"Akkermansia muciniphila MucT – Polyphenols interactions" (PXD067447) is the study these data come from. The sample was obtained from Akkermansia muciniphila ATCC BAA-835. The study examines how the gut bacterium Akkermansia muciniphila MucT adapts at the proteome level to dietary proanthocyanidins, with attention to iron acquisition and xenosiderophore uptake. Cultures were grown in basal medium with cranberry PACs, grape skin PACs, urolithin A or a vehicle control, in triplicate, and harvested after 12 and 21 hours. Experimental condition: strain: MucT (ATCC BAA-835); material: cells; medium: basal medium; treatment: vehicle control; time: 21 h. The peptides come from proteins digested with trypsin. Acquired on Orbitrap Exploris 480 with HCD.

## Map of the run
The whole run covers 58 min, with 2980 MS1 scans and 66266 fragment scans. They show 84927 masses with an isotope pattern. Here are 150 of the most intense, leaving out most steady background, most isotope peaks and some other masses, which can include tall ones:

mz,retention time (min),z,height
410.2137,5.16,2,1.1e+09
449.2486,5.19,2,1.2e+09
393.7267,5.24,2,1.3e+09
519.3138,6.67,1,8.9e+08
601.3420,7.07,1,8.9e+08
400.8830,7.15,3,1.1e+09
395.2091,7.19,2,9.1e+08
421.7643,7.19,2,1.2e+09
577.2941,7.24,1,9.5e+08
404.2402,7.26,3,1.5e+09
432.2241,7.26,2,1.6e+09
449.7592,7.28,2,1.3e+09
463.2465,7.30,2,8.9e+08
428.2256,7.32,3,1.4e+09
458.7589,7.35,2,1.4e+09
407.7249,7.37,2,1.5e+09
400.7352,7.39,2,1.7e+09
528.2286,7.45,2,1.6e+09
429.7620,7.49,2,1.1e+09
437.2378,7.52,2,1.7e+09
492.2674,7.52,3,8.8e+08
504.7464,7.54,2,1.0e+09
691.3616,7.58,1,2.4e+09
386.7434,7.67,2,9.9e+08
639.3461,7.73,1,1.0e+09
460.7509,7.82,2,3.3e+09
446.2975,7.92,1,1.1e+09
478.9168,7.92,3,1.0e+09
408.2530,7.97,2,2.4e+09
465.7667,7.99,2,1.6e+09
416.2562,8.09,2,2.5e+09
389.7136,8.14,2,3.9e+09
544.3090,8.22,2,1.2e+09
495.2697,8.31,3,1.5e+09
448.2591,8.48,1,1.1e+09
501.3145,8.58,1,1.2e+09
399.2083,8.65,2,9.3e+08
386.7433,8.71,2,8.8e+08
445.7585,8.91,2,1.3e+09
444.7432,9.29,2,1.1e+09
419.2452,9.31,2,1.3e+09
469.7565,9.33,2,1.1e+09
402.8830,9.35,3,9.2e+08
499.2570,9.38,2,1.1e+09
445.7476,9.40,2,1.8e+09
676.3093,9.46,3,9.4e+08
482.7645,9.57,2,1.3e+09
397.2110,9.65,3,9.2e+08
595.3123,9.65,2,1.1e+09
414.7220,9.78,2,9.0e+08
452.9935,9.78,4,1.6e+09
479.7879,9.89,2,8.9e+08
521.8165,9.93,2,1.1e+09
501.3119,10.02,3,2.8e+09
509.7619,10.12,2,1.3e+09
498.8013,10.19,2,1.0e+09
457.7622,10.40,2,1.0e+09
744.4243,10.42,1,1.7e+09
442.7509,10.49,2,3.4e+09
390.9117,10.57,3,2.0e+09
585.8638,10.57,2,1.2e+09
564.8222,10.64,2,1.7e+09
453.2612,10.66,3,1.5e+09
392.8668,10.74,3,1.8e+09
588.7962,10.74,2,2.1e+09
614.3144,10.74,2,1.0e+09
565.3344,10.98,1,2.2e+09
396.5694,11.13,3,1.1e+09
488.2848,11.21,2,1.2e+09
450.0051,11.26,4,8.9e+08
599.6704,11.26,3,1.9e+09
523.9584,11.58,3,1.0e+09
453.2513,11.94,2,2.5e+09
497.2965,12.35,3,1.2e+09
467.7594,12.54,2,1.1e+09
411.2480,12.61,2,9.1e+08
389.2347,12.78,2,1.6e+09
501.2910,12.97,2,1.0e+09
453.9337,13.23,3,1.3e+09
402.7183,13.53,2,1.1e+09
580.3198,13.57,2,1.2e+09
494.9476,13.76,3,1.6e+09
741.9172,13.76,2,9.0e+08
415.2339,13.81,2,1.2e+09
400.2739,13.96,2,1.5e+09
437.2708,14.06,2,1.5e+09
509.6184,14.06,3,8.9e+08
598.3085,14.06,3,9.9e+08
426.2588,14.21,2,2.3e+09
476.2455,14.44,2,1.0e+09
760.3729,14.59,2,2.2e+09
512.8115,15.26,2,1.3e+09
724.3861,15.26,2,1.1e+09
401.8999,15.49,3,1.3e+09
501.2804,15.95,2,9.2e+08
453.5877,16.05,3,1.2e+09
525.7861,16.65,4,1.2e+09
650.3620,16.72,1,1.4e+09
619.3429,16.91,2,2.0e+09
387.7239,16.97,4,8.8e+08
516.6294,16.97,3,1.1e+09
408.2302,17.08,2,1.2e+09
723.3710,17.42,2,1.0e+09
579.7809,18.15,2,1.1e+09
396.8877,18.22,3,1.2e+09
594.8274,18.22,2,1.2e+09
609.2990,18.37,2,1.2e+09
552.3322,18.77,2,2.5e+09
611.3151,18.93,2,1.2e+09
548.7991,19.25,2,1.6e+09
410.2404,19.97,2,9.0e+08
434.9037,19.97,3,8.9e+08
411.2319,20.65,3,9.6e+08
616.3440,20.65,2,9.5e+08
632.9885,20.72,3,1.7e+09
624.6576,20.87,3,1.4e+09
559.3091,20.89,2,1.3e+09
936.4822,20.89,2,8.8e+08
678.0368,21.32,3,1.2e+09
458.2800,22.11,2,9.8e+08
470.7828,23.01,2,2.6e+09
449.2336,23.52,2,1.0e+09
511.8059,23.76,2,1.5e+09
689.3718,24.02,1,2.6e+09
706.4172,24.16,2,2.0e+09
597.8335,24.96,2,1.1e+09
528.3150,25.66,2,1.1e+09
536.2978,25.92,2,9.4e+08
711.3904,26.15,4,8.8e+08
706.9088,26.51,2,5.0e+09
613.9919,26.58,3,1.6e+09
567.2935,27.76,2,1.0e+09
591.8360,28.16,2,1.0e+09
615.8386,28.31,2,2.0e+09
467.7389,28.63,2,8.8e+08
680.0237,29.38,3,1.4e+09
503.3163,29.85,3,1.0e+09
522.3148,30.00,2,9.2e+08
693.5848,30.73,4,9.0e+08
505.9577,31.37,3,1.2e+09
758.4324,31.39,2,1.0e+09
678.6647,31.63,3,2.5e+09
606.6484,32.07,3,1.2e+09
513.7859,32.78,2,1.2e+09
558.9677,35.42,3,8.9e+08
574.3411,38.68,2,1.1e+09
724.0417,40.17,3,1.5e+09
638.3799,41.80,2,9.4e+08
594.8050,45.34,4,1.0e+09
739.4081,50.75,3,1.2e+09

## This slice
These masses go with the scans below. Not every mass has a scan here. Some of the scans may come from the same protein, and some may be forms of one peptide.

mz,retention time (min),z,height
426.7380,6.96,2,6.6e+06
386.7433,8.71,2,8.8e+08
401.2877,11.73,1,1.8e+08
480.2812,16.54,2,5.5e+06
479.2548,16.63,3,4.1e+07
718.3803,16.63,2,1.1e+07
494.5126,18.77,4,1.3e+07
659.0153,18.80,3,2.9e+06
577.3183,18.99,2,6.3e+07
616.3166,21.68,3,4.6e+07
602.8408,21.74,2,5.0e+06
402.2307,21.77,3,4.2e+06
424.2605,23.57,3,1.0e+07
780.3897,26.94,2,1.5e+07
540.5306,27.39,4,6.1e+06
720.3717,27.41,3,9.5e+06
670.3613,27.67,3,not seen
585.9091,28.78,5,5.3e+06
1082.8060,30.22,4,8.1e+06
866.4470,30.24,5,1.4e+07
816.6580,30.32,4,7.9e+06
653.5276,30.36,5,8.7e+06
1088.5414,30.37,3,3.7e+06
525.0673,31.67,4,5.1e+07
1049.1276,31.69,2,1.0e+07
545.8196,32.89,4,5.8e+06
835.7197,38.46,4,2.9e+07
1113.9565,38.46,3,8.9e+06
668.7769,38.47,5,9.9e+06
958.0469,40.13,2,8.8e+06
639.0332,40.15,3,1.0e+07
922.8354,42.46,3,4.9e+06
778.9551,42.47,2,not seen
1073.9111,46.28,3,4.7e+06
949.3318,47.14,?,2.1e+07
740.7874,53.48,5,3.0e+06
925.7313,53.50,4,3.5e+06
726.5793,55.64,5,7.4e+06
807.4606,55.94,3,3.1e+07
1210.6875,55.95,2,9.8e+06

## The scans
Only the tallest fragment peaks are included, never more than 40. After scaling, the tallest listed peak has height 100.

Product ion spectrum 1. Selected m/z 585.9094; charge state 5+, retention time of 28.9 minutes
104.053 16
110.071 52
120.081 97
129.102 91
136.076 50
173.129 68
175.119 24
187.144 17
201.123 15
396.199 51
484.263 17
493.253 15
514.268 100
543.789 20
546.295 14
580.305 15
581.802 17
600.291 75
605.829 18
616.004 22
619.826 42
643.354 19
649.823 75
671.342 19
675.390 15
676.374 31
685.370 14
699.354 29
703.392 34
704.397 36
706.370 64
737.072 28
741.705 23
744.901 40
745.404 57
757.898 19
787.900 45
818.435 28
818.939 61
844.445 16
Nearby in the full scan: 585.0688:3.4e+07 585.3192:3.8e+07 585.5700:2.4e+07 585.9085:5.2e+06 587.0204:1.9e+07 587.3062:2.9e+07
Suggested sequence: KVQPLHPDWHLYLVGDGPERGNLER, good
Source protein: Glycosyl transferase group 1 (Amuc_2082, B2UPC0)
Peak labels: 110.07 (immonium H), 136.08 (immonium Y), 175.12 (y1), 514.27 (y9(2+)), 600.29 (y11(2+)), 619.83 (b10(2+)), 649.82 (y12(2+)), 676.37 (b11(2+)), 706.37 (y13(2+)), 741.71 (y19(3+)), 757.90 (b12(2+)), 787.90 (y14(2+)), 844.45 (y15(2+))

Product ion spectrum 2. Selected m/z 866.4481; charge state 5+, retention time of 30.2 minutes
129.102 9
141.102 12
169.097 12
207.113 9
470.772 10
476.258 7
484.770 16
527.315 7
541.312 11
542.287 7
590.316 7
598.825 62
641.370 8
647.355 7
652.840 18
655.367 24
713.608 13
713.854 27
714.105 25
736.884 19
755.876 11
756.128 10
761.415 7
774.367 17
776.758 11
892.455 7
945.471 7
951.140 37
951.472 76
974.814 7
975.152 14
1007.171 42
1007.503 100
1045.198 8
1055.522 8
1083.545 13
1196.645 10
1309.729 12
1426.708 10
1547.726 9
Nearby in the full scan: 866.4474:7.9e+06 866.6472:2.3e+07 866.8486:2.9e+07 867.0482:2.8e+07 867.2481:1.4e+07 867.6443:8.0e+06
Suggested sequence: SFKHLNQLLDLPAPGGTHRIEVTQQPYTMYMSQKEAAK, good
Source protein: Trypsin-like protein serine protease typically periplasmic contain C-terminal PDZ domain-like protein (Amuc_0670, B2UPX2)
Peak labels: 129.10 (y1-H2O), 141.10 (int PA-CO), 169.10 (int PA), 207.11 (a2), 476.26 (b8-NH3(2+)), 484.77 (b8(2+)), 541.31 (b9(2+)), 590.32 (b10-NH3(2+)), 598.83 (b10(2+)), 655.37 (b11(2+)), 761.42 (y7), 774.37 (y13(2+)), 892.46 (y8), 951.14 (y25(3+)), 951.47 (y25(3+) iso1), 974.81 (y26(3+)), 975.15 (y26(3+) iso1), 1007.17 (y27(3+)), 1007.50 (y27(3+) iso1), 1055.52 (y9), 1196.65 (b10), 1309.73 (b11), 1547.73 (y13)

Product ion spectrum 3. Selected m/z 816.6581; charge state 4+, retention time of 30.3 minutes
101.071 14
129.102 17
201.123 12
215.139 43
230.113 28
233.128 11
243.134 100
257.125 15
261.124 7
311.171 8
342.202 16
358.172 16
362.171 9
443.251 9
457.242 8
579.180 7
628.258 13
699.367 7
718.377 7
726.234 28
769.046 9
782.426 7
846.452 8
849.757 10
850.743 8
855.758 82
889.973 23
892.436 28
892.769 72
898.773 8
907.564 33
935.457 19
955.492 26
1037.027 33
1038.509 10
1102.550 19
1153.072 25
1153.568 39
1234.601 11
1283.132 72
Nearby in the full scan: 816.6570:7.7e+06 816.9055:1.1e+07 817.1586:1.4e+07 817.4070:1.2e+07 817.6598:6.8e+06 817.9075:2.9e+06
Suggested sequence: IEVTQQPYTMYMSQKEAAKADRFIQMR, firm
Source protein: Trypsin-like protein serine protease typically periplasmic contain C-terminal PDZ domain-like protein (Amuc_0670, B2UPX2)
Peak labels: 101.07 (immonium Q), 201.12 (int VT), 215.14 (a2), 230.11 (int TQ), 233.13 (int PY-CO), 243.13 (b2), 257.13 (int QQ), 261.12 (int PY), 342.20 (b3), 358.17 (int TQQ), 362.17 (int PYT), 443.25 (b4), 457.24 (int VTQQ), 699.37 (b6), 718.38 (y12(2+)), 769.05 (y19(3+)), 782.43 (y13(2+)), 846.45 (y14(2+)), 855.76 (y21(3+)), 889.97 (y15(2+)), 955.49 (y16(2+)), 1037.03 (y17(2+)), 1102.55 (y18(2+)), 1153.07 (y19(2+)), 1153.57 (y19(2+) iso1), 1234.60 (y20(2+)), 1283.13 (y21(2+))

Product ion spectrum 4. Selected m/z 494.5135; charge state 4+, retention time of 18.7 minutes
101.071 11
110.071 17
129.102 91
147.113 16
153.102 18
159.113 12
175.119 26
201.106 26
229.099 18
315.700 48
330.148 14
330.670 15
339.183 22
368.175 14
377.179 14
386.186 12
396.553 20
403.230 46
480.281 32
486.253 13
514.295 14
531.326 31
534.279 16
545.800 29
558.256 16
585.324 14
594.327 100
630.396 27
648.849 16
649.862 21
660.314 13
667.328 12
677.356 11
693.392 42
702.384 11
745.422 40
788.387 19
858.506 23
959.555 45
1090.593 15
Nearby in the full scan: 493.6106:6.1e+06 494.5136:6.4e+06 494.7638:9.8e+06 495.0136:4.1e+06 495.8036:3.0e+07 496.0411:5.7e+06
Suggested sequence: KGKDGSSQPMTLDVKLDR, firm
Source protein: Trypsin-like protein serine protease typically periplasmic contain C-terminal PDZ domain-like protein (Amuc_0670, B2UPX2)
Peak labels: 101.07 (immonium Q), 175.12 (y1), 201.11 (int PM-CO), 229.10 (int PM), 315.70 (y5(2+)), 330.15 (int PMT), 330.67 (b7(2+)), 386.19 (b8-NH3(2+)), 396.55 (y10(3+)), 403.23 (y3), 480.28 (y8(2+)), 514.30 (y4-NH3), 531.33 (y4), 545.80 (y9(2+)), 558.26 (int PMTLD), 585.32 (y10-H2O(2+)), 594.33 (y10(2+)), 630.40 (y5), 745.42 (y6), 788.39 (b8), 858.51 (y7), 959.56 (y8), 1090.59 (y9)

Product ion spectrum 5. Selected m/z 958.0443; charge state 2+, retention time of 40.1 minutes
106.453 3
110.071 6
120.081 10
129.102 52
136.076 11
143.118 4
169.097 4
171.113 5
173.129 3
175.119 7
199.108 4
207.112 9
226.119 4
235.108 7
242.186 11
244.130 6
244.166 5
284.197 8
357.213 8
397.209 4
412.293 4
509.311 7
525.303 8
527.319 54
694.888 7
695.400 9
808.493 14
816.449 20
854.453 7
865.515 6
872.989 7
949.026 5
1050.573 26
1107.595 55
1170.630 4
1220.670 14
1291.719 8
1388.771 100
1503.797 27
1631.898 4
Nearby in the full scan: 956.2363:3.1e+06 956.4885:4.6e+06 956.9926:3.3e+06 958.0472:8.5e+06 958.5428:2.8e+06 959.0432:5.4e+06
Suggested sequence: GLIKDPALGPVSANFLFR, firm
Source protein: Trypsin-like protein serine protease typically periplasmic contain C-terminal PDZ domain-like protein (Amuc_0670, B2UPX2)
Peak labels: 120.08 (immonium F), 143.12 (a2), 169.10 (int PA), 171.11 (b2), 175.12 (y1), 242.19 (int IK), 244.13 (int KD), 284.20 (b3), 357.21 (int IKD), 397.21 (int DPAL), 412.29 (b4), 509.31 (b5-H2O), 527.32 (b5), 694.89 (y13(2+)), 808.49 (b8), 816.45 (y15(2+)), 854.45 (y7), 865.52 (b9), 872.99 (y16(2+)), 1050.57 (y9), 1107.60 (y10), 1220.67 (y11), 1291.72 (y12), 1388.77 (y13), 1503.80 (y14), 1631.90 (y15)

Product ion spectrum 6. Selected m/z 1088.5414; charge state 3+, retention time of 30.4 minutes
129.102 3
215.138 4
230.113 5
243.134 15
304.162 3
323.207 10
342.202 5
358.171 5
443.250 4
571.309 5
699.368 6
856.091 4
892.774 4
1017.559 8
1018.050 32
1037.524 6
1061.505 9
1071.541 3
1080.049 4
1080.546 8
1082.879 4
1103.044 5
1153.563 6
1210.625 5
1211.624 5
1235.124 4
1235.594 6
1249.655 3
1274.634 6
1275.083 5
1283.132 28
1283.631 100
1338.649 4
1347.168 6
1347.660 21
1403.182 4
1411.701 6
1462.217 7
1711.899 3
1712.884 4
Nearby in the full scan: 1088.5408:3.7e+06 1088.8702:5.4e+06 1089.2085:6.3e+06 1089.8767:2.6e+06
The same neutral mass as scan 3, at another charge and at about the same time. Shared peaks include scan 3's b2, b3, b4, b6 and y21(2+).
Suggested sequence: IEVTQQPYTMYMSQKEAAKADRFIQMR, tentative
Source protein: Trypsin-like protein serine protease typically periplasmic contain C-terminal PDZ domain-like protein (Amuc_0670, B2UPX2), if the peptide is right
Peak labels: 215.14 (a2), 243.13 (b2), 342.20 (b3), 358.17 (int TQQ), 443.25 (b4), 571.31 (b5), 699.37 (b6), 1283.13 (y21(2+)), 1338.65 (y22-NH3(2+)), 1347.17 (y22(2+))

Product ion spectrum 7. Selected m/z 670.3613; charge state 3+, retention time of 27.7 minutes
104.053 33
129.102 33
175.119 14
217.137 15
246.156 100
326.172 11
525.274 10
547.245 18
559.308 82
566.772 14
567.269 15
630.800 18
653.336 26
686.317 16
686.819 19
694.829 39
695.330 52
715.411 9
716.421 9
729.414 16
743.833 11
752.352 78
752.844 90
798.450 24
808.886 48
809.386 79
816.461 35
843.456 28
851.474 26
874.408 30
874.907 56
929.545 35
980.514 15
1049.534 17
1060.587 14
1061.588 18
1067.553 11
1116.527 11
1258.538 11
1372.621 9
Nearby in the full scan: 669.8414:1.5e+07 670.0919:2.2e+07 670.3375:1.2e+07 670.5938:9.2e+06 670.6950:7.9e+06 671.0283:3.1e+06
Suggested sequence: AGVRPGDVVESVNGIPLDSK, good
Source protein: Trypsin-like protein serine protease typically periplasmic contain C-terminal PDZ domain-like protein (Amuc_0670, B2UPX2)
Peak labels: 129.10 (y1-H2O), 525.27 (b11-H2O(2+)), 559.31 (y5), 653.34 (b7), 729.41 (y7), 843.46 (y8), 851.47 (b9), 980.51 (b10), 1049.53 (b11-H2O), 1067.55 (b11)
Probable co-eluting peptide: IGFKPTATLMIDQQTVNRDGEDAR, 4+, precursor 669.84. Ions: 175.12 (y1), 246.16 (y2), 547.25 (y5), 715.41 (b7), 816.46 (b8), 929.55 (b9), 1060.59 (b10)

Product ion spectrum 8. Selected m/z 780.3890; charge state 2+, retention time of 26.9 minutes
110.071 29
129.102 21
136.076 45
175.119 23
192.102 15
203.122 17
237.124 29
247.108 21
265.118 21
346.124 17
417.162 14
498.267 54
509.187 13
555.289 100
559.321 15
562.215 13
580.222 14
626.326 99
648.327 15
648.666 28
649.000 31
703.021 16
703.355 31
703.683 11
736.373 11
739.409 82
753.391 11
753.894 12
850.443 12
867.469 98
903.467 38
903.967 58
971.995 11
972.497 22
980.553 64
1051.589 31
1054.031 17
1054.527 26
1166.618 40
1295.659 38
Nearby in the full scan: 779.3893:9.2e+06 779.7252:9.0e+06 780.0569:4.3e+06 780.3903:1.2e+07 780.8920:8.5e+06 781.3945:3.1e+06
Suggested sequence: YTEDALQLAGPPER, firm
Source protein: Glycosyl transferase group 1 (Amuc_2082, B2UPC0)
Peak labels: 136.08 (immonium Y), 175.12 (y1), 237.12 (a2), 247.11 (b2-H2O), 265.12 (b2), 346.12 (int TED), 417.16 (int TEDA), 498.27 (y4), 509.19 (b4), 555.29 (y5), 562.22 (b5-H2O), 580.22 (b5), 626.33 (y6), 648.33 (y12(2+)), 739.41 (y7), 850.44 (y8-NH3), 867.47 (y8), 980.55 (y9), 1051.59 (y10), 1166.62 (y11), 1295.66 (y12)

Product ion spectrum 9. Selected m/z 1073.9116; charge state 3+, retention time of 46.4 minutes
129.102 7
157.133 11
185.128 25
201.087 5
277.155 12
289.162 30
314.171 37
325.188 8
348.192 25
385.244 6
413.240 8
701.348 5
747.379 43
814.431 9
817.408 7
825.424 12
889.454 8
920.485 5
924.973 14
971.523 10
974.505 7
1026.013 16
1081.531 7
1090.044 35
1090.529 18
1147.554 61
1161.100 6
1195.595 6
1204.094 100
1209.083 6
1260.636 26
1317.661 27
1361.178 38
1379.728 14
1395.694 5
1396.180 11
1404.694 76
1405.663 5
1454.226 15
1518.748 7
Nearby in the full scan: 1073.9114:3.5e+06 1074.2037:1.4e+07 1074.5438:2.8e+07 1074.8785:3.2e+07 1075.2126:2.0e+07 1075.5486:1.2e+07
Suggested sequence: LYAIPNLLTYDPVQPDLSGKENAVLYVGR with an M+1 precursor, tentative
Source protein: Glycosyl transferase group 1 (Amuc_2082, B2UPC0), if the peptide is right
Peak labels: 277.16 (b2), 348.19 (b3), 971.52 (y18(2+)), 1161.10 (y21(2+)), 1379.73 (y25(2+))

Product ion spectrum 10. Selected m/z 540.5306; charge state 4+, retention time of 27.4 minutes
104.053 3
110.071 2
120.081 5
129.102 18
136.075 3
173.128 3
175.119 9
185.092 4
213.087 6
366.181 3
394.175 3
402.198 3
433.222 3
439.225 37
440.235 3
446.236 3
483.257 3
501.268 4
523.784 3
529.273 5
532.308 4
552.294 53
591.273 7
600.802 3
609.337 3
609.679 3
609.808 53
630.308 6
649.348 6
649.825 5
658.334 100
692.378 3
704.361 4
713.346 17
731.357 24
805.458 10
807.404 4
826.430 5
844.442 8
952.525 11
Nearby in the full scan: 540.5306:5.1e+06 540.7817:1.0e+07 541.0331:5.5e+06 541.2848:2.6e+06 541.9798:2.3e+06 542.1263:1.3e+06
Suggested sequence: SGEKVETLPDGSVRIPGMMR, firm
Source protein: HlyC/CorC family transporter (Amuc_0381, B2UNA8)
Peak labels: 104.05 (immonium M), 175.12 (y1), 185.09 (int PD-CO), 213.09 (int PD), 366.18 (b7(2+)), 402.20 (b4), 439.23 (y12(3+)), 483.26 (b5-H2O), 501.27 (b5), 523.78 (y9(2+)), 552.29 (y10(2+)), 591.27 (y5), 609.81 (y11(2+)), 630.31 (b6), 649.83 (y12-NH3(2+)), 658.33 (y12(2+)), 704.36 (y6), 713.35 (b7-H2O), 731.36 (b7), 826.43 (b8-H2O), 844.44 (b8)

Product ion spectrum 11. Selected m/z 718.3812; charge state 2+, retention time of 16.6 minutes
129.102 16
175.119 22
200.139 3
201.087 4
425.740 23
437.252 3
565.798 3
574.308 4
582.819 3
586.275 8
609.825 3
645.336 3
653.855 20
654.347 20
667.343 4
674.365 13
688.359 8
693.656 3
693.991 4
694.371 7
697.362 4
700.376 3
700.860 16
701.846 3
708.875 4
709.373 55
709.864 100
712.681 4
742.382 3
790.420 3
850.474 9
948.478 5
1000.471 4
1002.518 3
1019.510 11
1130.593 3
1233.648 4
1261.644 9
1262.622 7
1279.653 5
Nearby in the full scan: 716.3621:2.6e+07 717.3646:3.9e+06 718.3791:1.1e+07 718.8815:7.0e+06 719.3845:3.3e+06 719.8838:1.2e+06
Suggested sequence: EAAKADRFIQMR, firm
Source protein: Trypsin-like protein serine protease typically periplasmic contain C-terminal PDZ domain-like protein (Amuc_0670, B2UPX2)
Peak labels: 175.12 (y1), 200.14 (int AK), 201.09 (b2), 425.74 (y6(2+)), 565.80 (b10(2+)), 574.31 (y9-NH3(2+)), 582.82 (y9(2+)), 586.28 (b6), 609.83 (y10-NH3(2+)), 645.34 (y11-NH3(2+)), 653.86 (y11(2+)), 694.37 (y5), 709.37 (p-H2O(2+)), 709.86 (p-NH3(2+)), 742.38 (b7), 850.47 (y6), 948.48 (y7-NH3), 1019.51 (y8-NH3), 1130.59 (b10), 1233.65 (a11), 1261.64 (b11)

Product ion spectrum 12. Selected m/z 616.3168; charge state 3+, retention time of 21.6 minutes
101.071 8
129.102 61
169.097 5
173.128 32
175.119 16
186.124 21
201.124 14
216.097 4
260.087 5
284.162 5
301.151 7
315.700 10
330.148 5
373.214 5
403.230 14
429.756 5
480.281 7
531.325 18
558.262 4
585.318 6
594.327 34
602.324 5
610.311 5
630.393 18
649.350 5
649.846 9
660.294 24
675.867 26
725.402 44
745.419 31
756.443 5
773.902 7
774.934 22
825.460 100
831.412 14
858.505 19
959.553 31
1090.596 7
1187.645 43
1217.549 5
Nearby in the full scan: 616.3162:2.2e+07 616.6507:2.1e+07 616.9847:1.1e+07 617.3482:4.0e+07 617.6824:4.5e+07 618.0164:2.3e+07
Against scan 4, this peptide measures about 128.10 Da lighter. Recurring here: scan 4's y5, y5(2+), y6, y7, y8, y8(2+), y9 and y10(2+). Moved by the same mass: scan 4's b8 to 660.29 (b7 here).
Suggested sequence: GKDGSSQPMTLDVKLDR, firm
Source protein: Trypsin-like protein serine protease typically periplasmic contain C-terminal PDZ domain-like protein (Amuc_0670, B2UPX2)
Peak labels: 101.07 (immonium Q), 169.10 (b2-NH3), 175.12 (y1), 186.12 (b2), 216.10 (int SQ), 260.09 (int DGS), 301.15 (b3), 315.70 (y5(2+)), 330.15 (int PMT), 373.21 (y6(2+)), 403.23 (y3), 429.76 (y7(2+)), 480.28 (y8(2+)), 531.33 (y4), 558.26 (int PMTLD), 585.32 (y10-H2O(2+)), 594.33 (y10(2+)), 610.31 (p-H2O(3+)), 630.39 (y5), 649.35 (y11-H2O(2+)), 649.85 (y11-NH3(2+)), 660.29 (b7), 745.42 (y6), 773.90 (y14(2+)), 831.41 (y15(2+)), 858.51 (y7), 959.55 (y8), 1090.60 (y9), 1187.65 (y10), 1217.55 (b12)

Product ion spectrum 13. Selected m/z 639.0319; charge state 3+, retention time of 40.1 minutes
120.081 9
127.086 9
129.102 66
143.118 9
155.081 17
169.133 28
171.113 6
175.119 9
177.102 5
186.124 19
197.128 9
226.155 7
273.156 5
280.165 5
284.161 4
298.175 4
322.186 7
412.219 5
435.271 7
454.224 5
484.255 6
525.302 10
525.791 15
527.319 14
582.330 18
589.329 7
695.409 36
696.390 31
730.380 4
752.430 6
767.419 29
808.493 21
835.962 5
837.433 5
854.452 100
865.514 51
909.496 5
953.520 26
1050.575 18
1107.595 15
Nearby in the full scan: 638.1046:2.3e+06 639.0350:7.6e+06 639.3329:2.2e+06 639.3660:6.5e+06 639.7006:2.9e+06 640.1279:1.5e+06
Same neutral mass as scan 5, in a different charge state and at about the same time. The peaks in common include that scan's b2, b5, b8, b9, y1, y7, y9 and y10.
Suggested sequence: GLIKDPALGPVSANFLFR, firm
Source protein: Trypsin-like protein serine protease typically periplasmic contain C-terminal PDZ domain-like protein (Amuc_0670, B2UPX2)
Peak labels: 120.08 (immonium F), 127.09 (int GP-CO), 143.12 (a2), 155.08 (int GP), 169.13 (int PV-CO), 171.11 (b2), 175.12 (y1), 197.13 (int PV), 284.16 (int PVS), 322.19 (y2), 412.22 (int KDPA), 435.27 (y3), 525.79 (y9(2+)), 527.32 (b5), 582.33 (y16(3+)), 695.41 (b7), 767.42 (y6), 808.49 (b8), 837.43 (y7-NH3), 854.45 (y7), 865.51 (b9), 953.52 (y8), 1050.58 (y9), 1107.60 (y10)

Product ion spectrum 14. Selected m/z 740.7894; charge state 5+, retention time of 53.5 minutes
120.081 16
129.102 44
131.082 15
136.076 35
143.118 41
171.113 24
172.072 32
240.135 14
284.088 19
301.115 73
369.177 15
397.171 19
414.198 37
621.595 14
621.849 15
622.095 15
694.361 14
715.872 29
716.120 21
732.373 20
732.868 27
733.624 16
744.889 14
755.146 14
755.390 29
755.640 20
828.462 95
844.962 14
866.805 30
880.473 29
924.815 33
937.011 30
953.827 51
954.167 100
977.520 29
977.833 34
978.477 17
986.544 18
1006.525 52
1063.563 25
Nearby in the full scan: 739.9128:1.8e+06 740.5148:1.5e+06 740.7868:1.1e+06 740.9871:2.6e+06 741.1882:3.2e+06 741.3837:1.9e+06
Suggested sequence: GNELVGLSASC[Propionamide]DPSAQKVLAVTHTMISRFLEQAR, speculative
Source protein: Trypsin-like protein serine protease typically periplasmic contain C-terminal PDZ domain-like protein (Amuc_0670, B2UPX2), if the peptide is right
Peak labels: 120.08 (immonium F), 143.12 (int GL-CO), 171.11 (int GL), 172.07 (b2), 284.09 (b3-NH3), 301.12 (b3), 397.17 (b4-NH3), 414.20 (b4), 744.89 (y12(2+)), 828.46 (y22(3+)), 844.96 (y14(2+)), 866.81 (y23(3+)), 880.47 (y15(2+)), 924.82 (y24(3+)), 937.01 (y16(2+)), 953.83 (y25(3+)), 954.17 (y25(3+) iso1), 977.52 (y26(3+)), 986.54 (y17(2+)), 1006.53 (y8)

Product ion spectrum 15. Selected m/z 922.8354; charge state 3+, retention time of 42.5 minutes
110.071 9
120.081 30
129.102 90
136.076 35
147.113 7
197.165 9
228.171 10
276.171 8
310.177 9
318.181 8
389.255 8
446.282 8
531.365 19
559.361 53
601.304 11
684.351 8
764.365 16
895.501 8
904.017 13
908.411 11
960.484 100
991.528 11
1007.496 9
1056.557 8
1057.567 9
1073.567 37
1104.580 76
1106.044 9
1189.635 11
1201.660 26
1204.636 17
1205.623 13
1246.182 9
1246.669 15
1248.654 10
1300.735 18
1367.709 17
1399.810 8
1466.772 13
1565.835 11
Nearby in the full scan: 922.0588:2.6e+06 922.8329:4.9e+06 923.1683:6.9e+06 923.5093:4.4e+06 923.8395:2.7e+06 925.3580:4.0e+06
Suggested sequence: KFLGLPETGGGFYVVKLPVYGSFYK, firm
Source protein: Trypsin-like protein serine protease typically periplasmic contain C-terminal PDZ domain-like protein (Amuc_0670, B2UPX2)
Peak labels: 120.08 (immonium F), 129.10 (y1-H2O), 136.08 (immonium Y), 147.11 (y1), 228.17 (int VK), 276.17 (b2), 310.18 (y2), 318.18 (int FLG), 389.26 (b3), 446.28 (b4), 531.37 (a5), 559.36 (b5), 601.30 (y5), 684.35 (b13(2+)), 764.37 (y6), 895.50 (b17-NH3(2+)), 904.02 (b17(2+)), 960.48 (y8), 991.53 (y18(2+)), 1056.56 (y9-NH3), 1057.57 (b11), 1073.57 (y9), 1104.58 (y20(2+)), 1189.64 (y22(2+)), 1201.66 (y10), 1204.64 (b12), 1246.18 (y23(2+)), 1300.74 (y11), 1367.71 (b13), 1399.81 (y12), 1466.77 (b14), 1565.84 (b15)

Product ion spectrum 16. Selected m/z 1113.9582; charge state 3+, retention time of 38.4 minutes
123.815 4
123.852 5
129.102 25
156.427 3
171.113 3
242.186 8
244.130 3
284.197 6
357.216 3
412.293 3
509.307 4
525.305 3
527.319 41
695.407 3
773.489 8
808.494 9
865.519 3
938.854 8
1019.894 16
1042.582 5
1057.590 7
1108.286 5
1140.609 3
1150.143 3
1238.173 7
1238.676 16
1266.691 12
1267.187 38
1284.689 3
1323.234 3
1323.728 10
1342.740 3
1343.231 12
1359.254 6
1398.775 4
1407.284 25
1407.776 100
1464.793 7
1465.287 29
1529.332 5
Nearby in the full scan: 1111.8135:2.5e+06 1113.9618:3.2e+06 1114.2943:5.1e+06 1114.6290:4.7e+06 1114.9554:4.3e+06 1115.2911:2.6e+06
Compared with scan 5, the neutral mass is about 1424.78 Da heavier. The peaks in common include scan 5's b2, b3, b4, b5, b8 and b9. Shifted by that mass, divided by the ion's charge: that scan's y13(2+) to 1407.28 (y27(2+) here).
Suggested sequence: GLIKDPALGPVSANFLFRDSAKPGDTITLGIR, good
Source protein: Trypsin-like protein serine protease typically periplasmic contain C-terminal PDZ domain-like protein (Amuc_0670, B2UPX2)
Peak labels: 171.11 (b2), 284.20 (b3), 357.22 (int IKD), 412.29 (b4), 509.31 (b5-H2O), 527.32 (b5), 695.41 (b7), 773.49 (y7), 808.49 (b8), 865.52 (b9), 1042.58 (y10), 1108.29 (p-NH3(3+)), 1140.61 (b22-H2O(2+)), 1238.17 (y23(2+)), 1238.68 (y23(2+) iso1), 1266.69 (y24(2+)), 1323.23 (y25(2+)), 1398.78 (y27-NH3(2+)), 1407.28 (y27(2+)), 1464.79 (y28(2+))

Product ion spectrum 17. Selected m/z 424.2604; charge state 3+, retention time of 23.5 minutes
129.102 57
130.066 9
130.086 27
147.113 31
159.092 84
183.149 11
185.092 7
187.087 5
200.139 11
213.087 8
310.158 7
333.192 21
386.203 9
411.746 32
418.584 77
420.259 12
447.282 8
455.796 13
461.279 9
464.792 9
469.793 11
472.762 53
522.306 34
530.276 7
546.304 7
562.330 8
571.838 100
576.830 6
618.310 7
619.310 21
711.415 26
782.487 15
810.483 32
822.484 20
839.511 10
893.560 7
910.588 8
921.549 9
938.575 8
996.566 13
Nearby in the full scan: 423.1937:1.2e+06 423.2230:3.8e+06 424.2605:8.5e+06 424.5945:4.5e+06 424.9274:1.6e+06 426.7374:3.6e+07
Suggested sequence: KVDRLLNVWK, firm
Source protein: Glycosyl transferase group 1 (Amuc_2082, B2UPC0)
Peak labels: 129.10 (y1-H2O), 130.09 (y1-NH3), 147.11 (y1), 159.09 (immonium W), 333.19 (y2), 411.75 (b7-NH3(2+)), 418.58 (p-NH3(3+)), 420.26 (b7(2+)), 461.28 (b8-NH3(2+)), 464.79 (y7(2+)), 469.79 (b8(2+)), 522.31 (y8(2+)), 546.30 (y4), 571.84 (y9(2+)), 822.48 (b7-NH3), 839.51 (b7), 910.59 (a8), 921.55 (b8-NH3), 938.58 (b8)

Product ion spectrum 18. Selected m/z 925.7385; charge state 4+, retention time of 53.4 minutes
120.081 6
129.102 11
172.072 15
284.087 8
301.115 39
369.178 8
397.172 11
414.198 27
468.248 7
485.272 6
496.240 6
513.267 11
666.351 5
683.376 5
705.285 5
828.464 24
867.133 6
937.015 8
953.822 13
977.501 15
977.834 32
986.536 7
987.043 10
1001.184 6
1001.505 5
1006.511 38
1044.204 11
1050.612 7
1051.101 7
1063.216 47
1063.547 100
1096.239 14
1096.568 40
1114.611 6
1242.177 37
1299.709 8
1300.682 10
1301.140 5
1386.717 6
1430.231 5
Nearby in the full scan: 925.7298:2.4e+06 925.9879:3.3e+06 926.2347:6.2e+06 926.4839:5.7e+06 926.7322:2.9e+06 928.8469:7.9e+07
Suggested sequence: GNELVGLSASC[Propionamide]DPSAQKVLAVTHTMISRFLEQAR, tentative
Source protein: Trypsin-like protein serine protease typically periplasmic contain C-terminal PDZ domain-like protein (Amuc_0670, B2UPX2), if the peptide is right
Peak labels: 120.08 (immonium F), 172.07 (b2), 284.09 (b3-NH3), 301.12 (b3), 397.17 (b4-NH3), 414.20 (b4), 485.27 (a5), 496.24 (b5-NH3), 513.27 (b5), 666.35 (b7-NH3), 683.38 (b7), 828.46 (y22(3+)), 937.02 (y16(2+)), 953.82 (y25(3+)), 977.50 (y26(3+)), 977.83 (y26(3+) iso1), 986.54 (y17(2+)), 987.04 (y17(2+) iso1), 1006.51 (b20(2+)), 1044.20 (y28(3+)), 1063.22 (y29(3+)), 1063.55 (y29(3+) iso1), 1096.24 (y30(3+)), 1096.57 (y30(3+) iso1), 1114.61 (y19(2+)), 1242.18 (y22(2+)), 1299.71 (y23(2+)), 1386.72 (y24(2+)), 1430.23 (y25(2+))

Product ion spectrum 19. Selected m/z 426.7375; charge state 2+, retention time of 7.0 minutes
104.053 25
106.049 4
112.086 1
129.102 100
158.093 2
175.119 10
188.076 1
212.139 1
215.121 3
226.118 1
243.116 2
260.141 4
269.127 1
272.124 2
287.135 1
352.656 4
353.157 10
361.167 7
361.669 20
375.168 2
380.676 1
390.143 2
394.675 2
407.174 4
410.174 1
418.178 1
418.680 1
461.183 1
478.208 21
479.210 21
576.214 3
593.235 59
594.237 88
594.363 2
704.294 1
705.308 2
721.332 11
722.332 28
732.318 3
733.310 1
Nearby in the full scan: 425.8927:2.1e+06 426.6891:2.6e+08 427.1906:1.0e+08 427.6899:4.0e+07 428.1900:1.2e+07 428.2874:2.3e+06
Suggested sequence: none found
Seems to contain ions of: MKDACER, 2+, precursor 426.69. Ions: 175.12 (y1), 260.14 (b2), 375.17 (b3), 407.17 (y3), 478.21 (y4), 593.24 (y5), 721.33 (y6)

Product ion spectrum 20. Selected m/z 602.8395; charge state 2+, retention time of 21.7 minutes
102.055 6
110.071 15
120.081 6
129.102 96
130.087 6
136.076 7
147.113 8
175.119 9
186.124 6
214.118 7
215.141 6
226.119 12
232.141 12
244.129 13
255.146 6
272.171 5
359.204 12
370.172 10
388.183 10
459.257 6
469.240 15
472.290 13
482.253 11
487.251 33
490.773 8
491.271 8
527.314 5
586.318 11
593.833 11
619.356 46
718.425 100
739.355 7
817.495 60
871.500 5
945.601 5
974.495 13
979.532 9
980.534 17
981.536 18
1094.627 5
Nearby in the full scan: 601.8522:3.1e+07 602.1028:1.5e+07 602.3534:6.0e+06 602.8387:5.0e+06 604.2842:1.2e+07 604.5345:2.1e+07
Suggested sequence: GSDKVVFLSPR, firm
Source protein: Glycosyl transferase group 1 (Amuc_2082, B2UPC0)
Peak labels: 120.08 (immonium F), 175.12 (y1), 244.13 (b5(2+)), 255.15 (y2-NH3), 272.17 (y2), 359.20 (y3), 370.17 (b4-H2O), 388.18 (b4), 459.26 (a5), 469.24 (b5-H2O), 472.29 (y4), 487.25 (b5), 586.32 (b6), 593.83 (p-H2O(2+)), 619.36 (y5), 718.43 (y6), 817.50 (y7)

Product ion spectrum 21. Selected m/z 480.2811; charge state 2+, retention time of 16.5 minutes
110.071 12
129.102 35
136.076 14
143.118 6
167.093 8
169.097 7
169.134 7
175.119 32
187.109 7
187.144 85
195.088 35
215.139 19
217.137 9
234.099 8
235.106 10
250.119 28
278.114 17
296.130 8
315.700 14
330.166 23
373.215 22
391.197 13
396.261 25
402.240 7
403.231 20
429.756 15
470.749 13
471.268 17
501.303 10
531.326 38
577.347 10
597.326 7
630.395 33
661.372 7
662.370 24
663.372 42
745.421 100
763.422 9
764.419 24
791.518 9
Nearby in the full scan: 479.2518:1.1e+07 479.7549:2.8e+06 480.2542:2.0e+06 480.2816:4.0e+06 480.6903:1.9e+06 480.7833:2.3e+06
Against scan 12, the neutral mass is about 887.38 Da lighter. Shared peaks include that scan's y1, y3, y4, y5, y5(2+), y6, y6(2+) and y7(2+). Shifted by that mass: scan 12's b12 to 330.17 (b3 here).
Suggested sequence: TLDVKLDR, firm
Source protein: Trypsin-like protein serine protease typically periplasmic contain C-terminal PDZ domain-like protein (Amuc_0670, B2UPX2)
Peak labels: 175.12 (y1), 187.14 (a2), 215.14 (b2), 315.70 (y5(2+)), 330.17 (b3), 373.22 (y6(2+)), 403.23 (y3), 429.76 (y7(2+)), 531.33 (y4), 630.40 (y5), 745.42 (y6)

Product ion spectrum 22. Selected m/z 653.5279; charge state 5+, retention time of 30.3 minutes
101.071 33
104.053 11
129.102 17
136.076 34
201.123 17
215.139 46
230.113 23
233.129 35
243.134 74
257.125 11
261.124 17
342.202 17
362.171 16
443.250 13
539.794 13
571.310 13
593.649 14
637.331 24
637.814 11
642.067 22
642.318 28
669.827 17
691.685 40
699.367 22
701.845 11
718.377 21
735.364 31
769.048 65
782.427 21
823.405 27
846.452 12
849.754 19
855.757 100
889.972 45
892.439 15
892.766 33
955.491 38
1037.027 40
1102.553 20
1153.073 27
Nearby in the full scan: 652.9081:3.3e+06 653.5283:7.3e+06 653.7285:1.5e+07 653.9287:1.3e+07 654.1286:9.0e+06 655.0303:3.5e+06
The same neutral mass as scan 3, in a different charge state and at about the same time. Recurring here: scan 3's y14(2+), y15(2+), y16(2+), y17(2+), y18(2+), y19(2+), y19(3+) and y21(3+).
Suggested sequence: IEVTQQPYTMYMSQKEAAKADRFIQMR, firm
Source protein: Trypsin-like protein serine protease typically periplasmic contain C-terminal PDZ domain-like protein (Amuc_0670, B2UPX2)
Peak labels: 101.07 (immonium Q), 104.05 (immonium M), 136.08 (immonium Y), 201.12 (int VT), 215.14 (a2), 230.11 (int TQ), 233.13 (int PY-CO), 243.13 (b2), 257.13 (int QQ), 261.12 (int PY), 342.20 (b3), 362.17 (int PYT), 443.25 (b4), 571.31 (b5), 593.65 (y15(3+)), 637.33 (y16(3+)), 691.69 (y17(3+)), 699.37 (b6), 718.38 (y12(2+)), 735.36 (y18(3+)), 769.05 (y19(3+)), 782.43 (y13(2+)), 823.41 (y20(3+)), 846.45 (y14(2+)), 855.76 (y21(3+)), 889.97 (y15(2+)), 955.49 (y16(2+)), 1037.03 (y17(2+)), 1102.55 (y18(2+)), 1153.07 (y19(2+))

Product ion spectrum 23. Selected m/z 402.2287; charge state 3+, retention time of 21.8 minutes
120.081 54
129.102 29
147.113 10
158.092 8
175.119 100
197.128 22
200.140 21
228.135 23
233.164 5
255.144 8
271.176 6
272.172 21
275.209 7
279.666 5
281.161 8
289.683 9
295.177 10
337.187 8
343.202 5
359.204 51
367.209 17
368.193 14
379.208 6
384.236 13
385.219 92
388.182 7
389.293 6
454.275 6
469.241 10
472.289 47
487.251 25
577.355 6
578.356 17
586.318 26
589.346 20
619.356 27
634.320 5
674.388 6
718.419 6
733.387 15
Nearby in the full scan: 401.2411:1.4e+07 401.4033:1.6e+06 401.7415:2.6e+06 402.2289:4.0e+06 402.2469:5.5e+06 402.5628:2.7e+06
The same neutral mass as scan 20, at another charge and at about the same time. Shared peaks include that scan's b5, b6, y1, y2, y3, y4, y5 and y6.
Suggested sequence: GSDKVVFLSPR, firm
Source protein: Glycosyl transferase group 1 (Amuc_2082, B2UPC0)
Peak labels: 120.08 (immonium F), 158.09 (y1-NH3), 175.12 (y1), 228.14 (y4-NH3(2+)), 255.14 (y2-NH3), 272.17 (y2), 359.20 (y3), 388.18 (b4), 454.28 (y4-H2O), 469.24 (b5-H2O), 472.29 (y4), 487.25 (b5), 586.32 (b6), 619.36 (y5), 718.42 (y6), 733.39 (b7)

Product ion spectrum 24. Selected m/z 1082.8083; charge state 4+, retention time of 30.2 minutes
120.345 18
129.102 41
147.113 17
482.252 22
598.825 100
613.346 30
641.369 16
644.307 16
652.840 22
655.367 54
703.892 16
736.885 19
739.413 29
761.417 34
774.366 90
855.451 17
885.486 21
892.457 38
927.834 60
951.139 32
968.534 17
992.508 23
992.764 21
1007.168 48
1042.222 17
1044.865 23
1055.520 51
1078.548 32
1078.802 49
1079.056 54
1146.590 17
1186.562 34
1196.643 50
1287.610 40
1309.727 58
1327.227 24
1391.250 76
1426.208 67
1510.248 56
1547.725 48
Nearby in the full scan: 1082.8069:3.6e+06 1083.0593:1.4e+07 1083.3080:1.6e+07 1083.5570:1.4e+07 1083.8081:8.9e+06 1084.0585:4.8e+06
Same neutral mass as scan 2, in a different charge state and at about the same time. Recurring here: that scan's b11(2+), y7, y8, y9, y13, y13(2+), y25(3+) and y27(3+).
Suggested sequence: SFKHLNQLLDLPAPGGTHRIEVTQQPYTMYMSQKEAAK, good
Source protein: Trypsin-like protein serine protease typically periplasmic contain C-terminal PDZ domain-like protein (Amuc_0670, B2UPX2)
Peak labels: 129.10 (y1-H2O), 147.11 (y1), 482.25 (b4-H2O), 598.83 (b10(2+)), 613.35 (b5), 644.31 (y11(2+)), 655.37 (b11(2+)), 703.89 (b12(2+)), 739.41 (b13(2+)), 761.42 (y7), 774.37 (y13(2+)), 855.45 (b7), 892.46 (y8), 927.83 (b25(3+)), 951.14 (y25(3+)), 968.53 (b8), 1007.17 (y27(3+)), 1044.87 (y28(3+)), 1055.52 (y9), 1078.55 (p-NH3(4+)), 1078.80 (p-NH3(4+) iso1), 1079.06 (p-NH3(4+) iso2), 1186.56 (y10), 1196.64 (b10), 1287.61 (y11), 1309.73 (b11), 1327.23 (b24(2+)), 1391.25 (b25(2+)), 1426.21 (y25(2+)), 1510.25 (y27(2+)), 1547.73 (y13)

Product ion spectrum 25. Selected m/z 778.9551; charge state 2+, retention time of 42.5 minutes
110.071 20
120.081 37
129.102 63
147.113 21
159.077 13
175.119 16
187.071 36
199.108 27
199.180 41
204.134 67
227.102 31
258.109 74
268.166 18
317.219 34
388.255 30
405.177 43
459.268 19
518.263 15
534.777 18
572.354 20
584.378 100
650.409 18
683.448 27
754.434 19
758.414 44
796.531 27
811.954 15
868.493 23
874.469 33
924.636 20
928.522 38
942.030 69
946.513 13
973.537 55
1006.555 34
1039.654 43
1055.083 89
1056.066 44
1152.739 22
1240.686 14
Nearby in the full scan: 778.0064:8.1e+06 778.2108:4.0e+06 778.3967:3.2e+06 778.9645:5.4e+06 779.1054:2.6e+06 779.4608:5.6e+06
Suggested sequence: DAAFLDKLVPVALGK, firm
Source protein: Trypsin-like protein serine protease typically periplasmic contain C-terminal PDZ domain-like protein (Amuc_0670, B2UPX2)
Peak labels: 120.08 (immonium F), 129.10 (y1-H2O), 147.11 (y1), 159.08 (a2), 187.07 (b2), 204.13 (y2), 258.11 (b3), 268.17 (int PVA), 317.22 (y3), 388.26 (y4), 405.18 (b4), 518.26 (b5), 584.38 (y6), 650.41 (y12(2+)), 683.45 (y7), 796.53 (y8), 874.47 (b8), 924.64 (y9), 973.54 (b9), 1039.65 (y10), 1152.74 (y11), 1240.69 (b12)
Probable co-eluting peptide: LIPEFIDRPNVLGIGEIGLNR, 3+, precursor 779.11. Ions: 175.12 (y1), 459.27 (y4), 572.35 (y5), 758.41 (y7), 928.52 (y9)

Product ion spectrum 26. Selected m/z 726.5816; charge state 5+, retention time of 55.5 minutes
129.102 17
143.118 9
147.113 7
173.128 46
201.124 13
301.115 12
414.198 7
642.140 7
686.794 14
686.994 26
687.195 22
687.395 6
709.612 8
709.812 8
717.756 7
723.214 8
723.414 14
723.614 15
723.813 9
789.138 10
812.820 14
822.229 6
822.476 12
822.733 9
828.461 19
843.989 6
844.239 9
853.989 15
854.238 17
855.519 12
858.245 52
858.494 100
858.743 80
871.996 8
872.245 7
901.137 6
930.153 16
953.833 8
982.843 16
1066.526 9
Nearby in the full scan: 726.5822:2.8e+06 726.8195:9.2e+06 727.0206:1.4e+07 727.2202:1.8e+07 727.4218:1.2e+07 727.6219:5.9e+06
Suggested sequence: GNELVGLSASCDPSAQKVLAVTHTMISRFLEQAR, tentative
Source protein: Trypsin-like protein serine protease typically periplasmic contain C-terminal PDZ domain-like protein (Amuc_0670, B2UPX2), if the peptide is right
Peak labels: 301.12 (b3), 414.20 (b4), 828.46 (y22(3+)), 901.14 (y24(3+)), 930.15 (y25(3+)), 953.83 (y26(3+)), 982.84 (y27(3+))

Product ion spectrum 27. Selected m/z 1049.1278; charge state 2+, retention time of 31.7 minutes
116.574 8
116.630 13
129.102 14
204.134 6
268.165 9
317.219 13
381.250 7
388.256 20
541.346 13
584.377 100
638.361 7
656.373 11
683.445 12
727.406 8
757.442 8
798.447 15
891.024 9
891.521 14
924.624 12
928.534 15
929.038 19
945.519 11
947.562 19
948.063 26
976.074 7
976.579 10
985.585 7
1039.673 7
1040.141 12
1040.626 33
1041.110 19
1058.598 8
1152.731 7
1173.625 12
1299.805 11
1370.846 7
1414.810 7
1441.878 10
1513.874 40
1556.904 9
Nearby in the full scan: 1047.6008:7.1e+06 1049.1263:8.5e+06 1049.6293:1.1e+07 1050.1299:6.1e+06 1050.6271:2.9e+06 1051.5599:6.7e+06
Against scan 25, this peptide measures about 540.35 Da heavier. Shared peaks include that scan's y2, y3, y4, y6, y7, y9 and y11. Shifted by that mass: that scan's b2 to 727.41 (b7 here), b3 to 798.45 (b8 here), b4 to 945.52 (b9 here), b5 to 1058.60 (b10 here), b8 to 1414.81 (b13 here).
Suggested sequence: LKNGKDAAFLDKLVPVALGK, firm
Source protein: Trypsin-like protein serine protease typically periplasmic contain C-terminal PDZ domain-like protein (Amuc_0670, B2UPX2)
Peak labels: 129.10 (y1-H2O), 204.13 (y2), 268.17 (int PVA), 317.22 (y3), 381.25 (int PVAL), 388.26 (y4), 541.35 (b5), 584.38 (y6), 638.36 (b6-H2O), 656.37 (b6), 683.45 (y7), 727.41 (b7), 757.44 (b14(2+)), 798.45 (b8), 891.02 (b17(2+)), 891.52 (b17(2+) iso1), 924.62 (y9), 928.53 (y18(2+)), 929.04 (y18(2+) iso1), 945.52 (b9), 947.56 (b18(2+)), 948.06 (b18(2+) iso1), 976.07 (b19(2+)), 976.58 (b19(2+) iso1), 1058.60 (b10), 1152.73 (y11), 1173.63 (b11), 1299.81 (y12), 1370.85 (y13), 1414.81 (b13), 1441.88 (y14), 1513.87 (b14), 1556.90 (y15)

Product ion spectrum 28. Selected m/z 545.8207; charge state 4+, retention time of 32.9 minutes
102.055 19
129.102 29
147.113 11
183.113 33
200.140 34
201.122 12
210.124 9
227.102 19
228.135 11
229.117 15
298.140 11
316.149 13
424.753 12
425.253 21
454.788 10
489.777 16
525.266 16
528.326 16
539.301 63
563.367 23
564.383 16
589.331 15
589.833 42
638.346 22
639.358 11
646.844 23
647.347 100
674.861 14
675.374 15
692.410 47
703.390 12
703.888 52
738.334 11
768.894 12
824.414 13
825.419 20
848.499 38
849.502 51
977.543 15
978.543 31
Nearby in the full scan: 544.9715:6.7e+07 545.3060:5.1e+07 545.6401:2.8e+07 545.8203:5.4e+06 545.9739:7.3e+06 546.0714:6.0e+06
Suggested sequence: NGKDAAFLDKLVPVALGKAPR, tentative
Source protein: Trypsin-like protein serine protease typically periplasmic contain C-terminal PDZ domain-like protein (Amuc_0670, B2UPX2), if the peptide is right
Peak labels: 454.79 (y9(2+)), 528.33 (y5)

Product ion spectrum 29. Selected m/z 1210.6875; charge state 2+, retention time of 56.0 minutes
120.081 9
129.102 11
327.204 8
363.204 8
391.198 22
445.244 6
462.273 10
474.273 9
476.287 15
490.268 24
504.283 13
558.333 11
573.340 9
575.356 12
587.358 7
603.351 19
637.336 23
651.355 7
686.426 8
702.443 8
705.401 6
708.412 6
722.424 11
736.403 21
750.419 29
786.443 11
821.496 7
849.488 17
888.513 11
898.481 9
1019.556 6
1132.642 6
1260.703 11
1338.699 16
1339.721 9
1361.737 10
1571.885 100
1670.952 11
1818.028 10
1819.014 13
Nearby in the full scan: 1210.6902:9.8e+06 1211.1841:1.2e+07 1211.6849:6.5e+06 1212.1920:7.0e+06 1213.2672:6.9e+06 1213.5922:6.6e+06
Suggested sequence: IYGGLVFVPLTGALMGEINKLSK, firm
Source protein: Trypsin-like protein serine protease typically periplasmic contain C-terminal PDZ domain-like protein (Amuc_0670, B2UPX2)
Peak labels: 120.08 (immonium F), 129.10 (y1-H2O), 327.20 (int GGLV), 363.20 (a4), 391.20 (b4), 476.29 (a5), 504.28 (b5), 575.36 (a6), 603.35 (b6), 722.42 (a7), 750.42 (b7), 786.44 (y15(2+)), 821.50 (a8), 849.49 (b8), 888.51 (y8), 1019.56 (y9), 1132.64 (y10), 1260.70 (y12), 1361.74 (y13), 1571.89 (y15), 1670.95 (y16), 1818.03 (y17)

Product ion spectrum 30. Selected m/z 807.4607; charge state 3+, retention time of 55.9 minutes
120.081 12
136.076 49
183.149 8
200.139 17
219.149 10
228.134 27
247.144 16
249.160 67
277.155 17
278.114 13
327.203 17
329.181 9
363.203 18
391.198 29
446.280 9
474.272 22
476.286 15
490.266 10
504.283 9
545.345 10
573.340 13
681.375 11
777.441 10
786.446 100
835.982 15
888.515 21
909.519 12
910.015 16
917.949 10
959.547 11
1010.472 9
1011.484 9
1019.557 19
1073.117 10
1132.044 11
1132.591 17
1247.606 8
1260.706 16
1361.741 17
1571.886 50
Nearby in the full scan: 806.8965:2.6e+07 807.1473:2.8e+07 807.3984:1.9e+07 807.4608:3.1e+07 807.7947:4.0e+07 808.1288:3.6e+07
The same neutral mass as scan 29, at another charge and at about the same time. The peaks in common include scan 29's b4, b5, y8, y9, y12, y13, y15 and y15(2+).
Suggested sequence: IYGGLVFVPLTGALMGEINKLSK, good
Source protein: Trypsin-like protein serine protease typically periplasmic contain C-terminal PDZ domain-like protein (Amuc_0670, B2UPX2)
Peak labels: 120.08 (immonium F), 136.08 (immonium Y), 200.14 (int IN-CO), 219.15 (int VF-CO), 228.13 (int IN), 247.14 (int VF), 249.16 (a2), 277.16 (b2), 278.11 (int YGG), 327.20 (int GGLV), 363.20 (a4), 391.20 (b4), 476.29 (a5), 504.28 (b5), 681.38 (y13(2+)), 777.44 (y15-H2O(2+)), 786.45 (y15(2+)), 835.98 (y16(2+)), 888.52 (y8), 909.52 (y17(2+)), 910.02 (y17(2+) iso1), 1019.56 (y9), 1260.71 (y12), 1361.74 (y13), 1571.89 (y15)

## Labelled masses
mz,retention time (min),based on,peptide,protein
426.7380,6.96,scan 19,unknown,-
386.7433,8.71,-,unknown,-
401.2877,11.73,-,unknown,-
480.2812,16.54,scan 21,TLDVKLDR,Trypsin-like protein serine protease typically periplasmic contain C-terminal PDZ domain-like protein (B2UPX2)
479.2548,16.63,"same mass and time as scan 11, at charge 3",EAAKADRFIQMR,Trypsin-like protein serine protease typically periplasmic contain C-terminal PDZ domain-like protein (B2UPX2)
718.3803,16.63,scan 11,EAAKADRFIQMR,Trypsin-like protein serine protease typically periplasmic contain C-terminal PDZ domain-like protein (B2UPX2)
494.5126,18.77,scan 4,KGKDGSSQPMTLDVKLDR,Trypsin-like protein serine protease typically periplasmic contain C-terminal PDZ domain-like protein (B2UPX2)
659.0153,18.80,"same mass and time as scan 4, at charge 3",KGKDGSSQPMTLDVKLDR,Trypsin-like protein serine protease typically periplasmic contain C-terminal PDZ domain-like protein (B2UPX2)
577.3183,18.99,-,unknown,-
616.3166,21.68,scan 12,GKDGSSQPMTLDVKLDR,Trypsin-like protein serine protease typically periplasmic contain C-terminal PDZ domain-like protein (B2UPX2)
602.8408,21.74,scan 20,GSDKVVFLSPR,Glycosyl transferase group 1 (B2UPC0)
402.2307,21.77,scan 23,GSDKVVFLSPR,Glycosyl transferase group 1 (B2UPC0)
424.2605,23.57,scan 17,KVDRLLNVWK,Glycosyl transferase group 1 (B2UPC0)
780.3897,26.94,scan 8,YTEDALQLAGPPER,Glycosyl transferase group 1 (B2UPC0)
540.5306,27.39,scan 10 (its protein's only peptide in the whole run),SGEKVETLPDGSVRIPGMMR,HlyC/CorC family transporter (B2UNA8) (rests on one peptide)
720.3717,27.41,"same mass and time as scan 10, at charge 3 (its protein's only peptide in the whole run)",SGEKVETLPDGSVRIPGMMR,HlyC/CorC family transporter (B2UNA8) (rests on one peptide)
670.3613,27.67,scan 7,AGVRPGDVVESVNGIPLDSK,Trypsin-like protein serine protease typically periplasmic contain C-terminal PDZ domain-like protein (B2UPX2)
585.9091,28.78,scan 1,KVQPLHPDWHLYLVGDGPERGNLER,Glycosyl transferase group 1 (B2UPC0)
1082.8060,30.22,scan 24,SFKHLNQLLDLPAPGGTHRIEVTQQPYTMYMSQKEAAK,Trypsin-like protein serine protease typically periplasmic contain C-terminal PDZ domain-like protein (B2UPX2)
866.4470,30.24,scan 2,SFKHLNQLLDLPAPGGTHRIEVTQQPYTMYMSQKEAAK,Trypsin-like protein serine protease typically periplasmic contain C-terminal PDZ domain-like protein (B2UPX2)
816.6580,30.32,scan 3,IEVTQQPYTMYMSQKEAAKADRFIQMR,Trypsin-like protein serine protease typically periplasmic contain C-terminal PDZ domain-like protein (B2UPX2)
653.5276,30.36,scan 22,IEVTQQPYTMYMSQKEAAKADRFIQMR,Trypsin-like protein serine protease typically periplasmic contain C-terminal PDZ domain-like protein (B2UPX2)
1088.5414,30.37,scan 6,IEVTQQPYTMYMSQKEAAKADRFIQMR (uncertain),"Trypsin-like protein serine protease typically periplasmic contain C-terminal PDZ domain-like protein (B2UPX2), if the peptide is right"
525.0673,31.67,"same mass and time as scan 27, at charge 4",LKNGKDAAFLDKLVPVALGK,Trypsin-like protein serine protease typically periplasmic contain C-terminal PDZ domain-like protein (B2UPX2)
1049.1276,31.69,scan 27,LKNGKDAAFLDKLVPVALGK,Trypsin-like protein serine protease typically periplasmic contain C-terminal PDZ domain-like protein (B2UPX2)
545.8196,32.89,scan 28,NGKDAAFLDKLVPVALGKAPR (uncertain),"Trypsin-like protein serine protease typically periplasmic contain C-terminal PDZ domain-like protein (B2UPX2), if the peptide is right"
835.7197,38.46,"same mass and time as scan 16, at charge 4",GLIKDPALGPVSANFLFRDSAKPGDTITLGIR,Trypsin-like protein serine protease typically periplasmic contain C-terminal PDZ domain-like protein (B2UPX2)
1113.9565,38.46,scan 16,GLIKDPALGPVSANFLFRDSAKPGDTITLGIR,Trypsin-like protein serine protease typically periplasmic contain C-terminal PDZ domain-like protein (B2UPX2)
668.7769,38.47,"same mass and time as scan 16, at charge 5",GLIKDPALGPVSANFLFRDSAKPGDTITLGIR,Trypsin-like protein serine protease typically periplasmic contain C-terminal PDZ domain-like protein (B2UPX2)
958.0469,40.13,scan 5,GLIKDPALGPVSANFLFR,Trypsin-like protein serine protease typically periplasmic contain C-terminal PDZ domain-like protein (B2UPX2)
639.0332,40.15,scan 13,GLIKDPALGPVSANFLFR,Trypsin-like protein serine protease typically periplasmic contain C-terminal PDZ domain-like protein (B2UPX2)
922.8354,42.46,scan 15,KFLGLPETGGGFYVVKLPVYGSFYK,Trypsin-like protein serine protease typically periplasmic contain C-terminal PDZ domain-like protein (B2UPX2)
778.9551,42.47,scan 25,DAAFLDKLVPVALGK,Trypsin-like protein serine protease typically periplasmic contain C-terminal PDZ domain-like protein (B2UPX2)
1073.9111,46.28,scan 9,LYAIPNLLTYDPVQPDLSGKENAVLYVGR with an M+1 precursor (uncertain),"Glycosyl transferase group 1 (B2UPC0), if the peptide is right"
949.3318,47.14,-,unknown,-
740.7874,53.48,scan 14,GNELVGLSASC[Propionamide]DPSAQKVLAVTHTMISRFLEQAR (only a guess),"Trypsin-like protein serine protease typically periplasmic contain C-terminal PDZ domain-like protein (B2UPX2), if the peptide is right"
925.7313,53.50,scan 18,GNELVGLSASC[Propionamide]DPSAQKVLAVTHTMISRFLEQAR (only a guess),"Trypsin-like protein serine protease typically periplasmic contain C-terminal PDZ domain-like protein (B2UPX2), if the peptide is right"
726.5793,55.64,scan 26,GNELVGLSASCDPSAQKVLAVTHTMISRFLEQAR (uncertain),"Trypsin-like protein serine protease typically periplasmic contain C-terminal PDZ domain-like protein (B2UPX2), if the peptide is right"
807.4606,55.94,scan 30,IYGGLVFVPLTGALMGEINKLSK,Trypsin-like protein serine protease typically periplasmic contain C-terminal PDZ domain-like protein (B2UPX2)
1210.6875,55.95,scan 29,IYGGLVFVPLTGALMGEINKLSK,Trypsin-like protein serine protease typically periplasmic contain C-terminal PDZ domain-like protein (B2UPX2)

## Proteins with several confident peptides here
- Scans 1, 8, 17, 20 and 23: 4 peptides of Glycosyl transferase group 1 (Amuc_2082, B2UPC0). These scans cover residues 167-191 and 229-263 of its 384 residues. Scan 9 may belong here too.
- Scans 2, 3, 4, 5, 7, 11, 12, 13, 15, 16, 21, 22, 24, 25, 27, 29 and 30: 13 peptides of Trypsin-like protein serine protease typically periplasmic contain C-terminal PDZ domain-like protein (Amuc_0670, B2UPX2). These scans cover residues 137-156, 277-353, 355-372, 393-415 and 473-518 of its 526 residues. Scans 6, 14, 18, 26 and 28 may belong here too.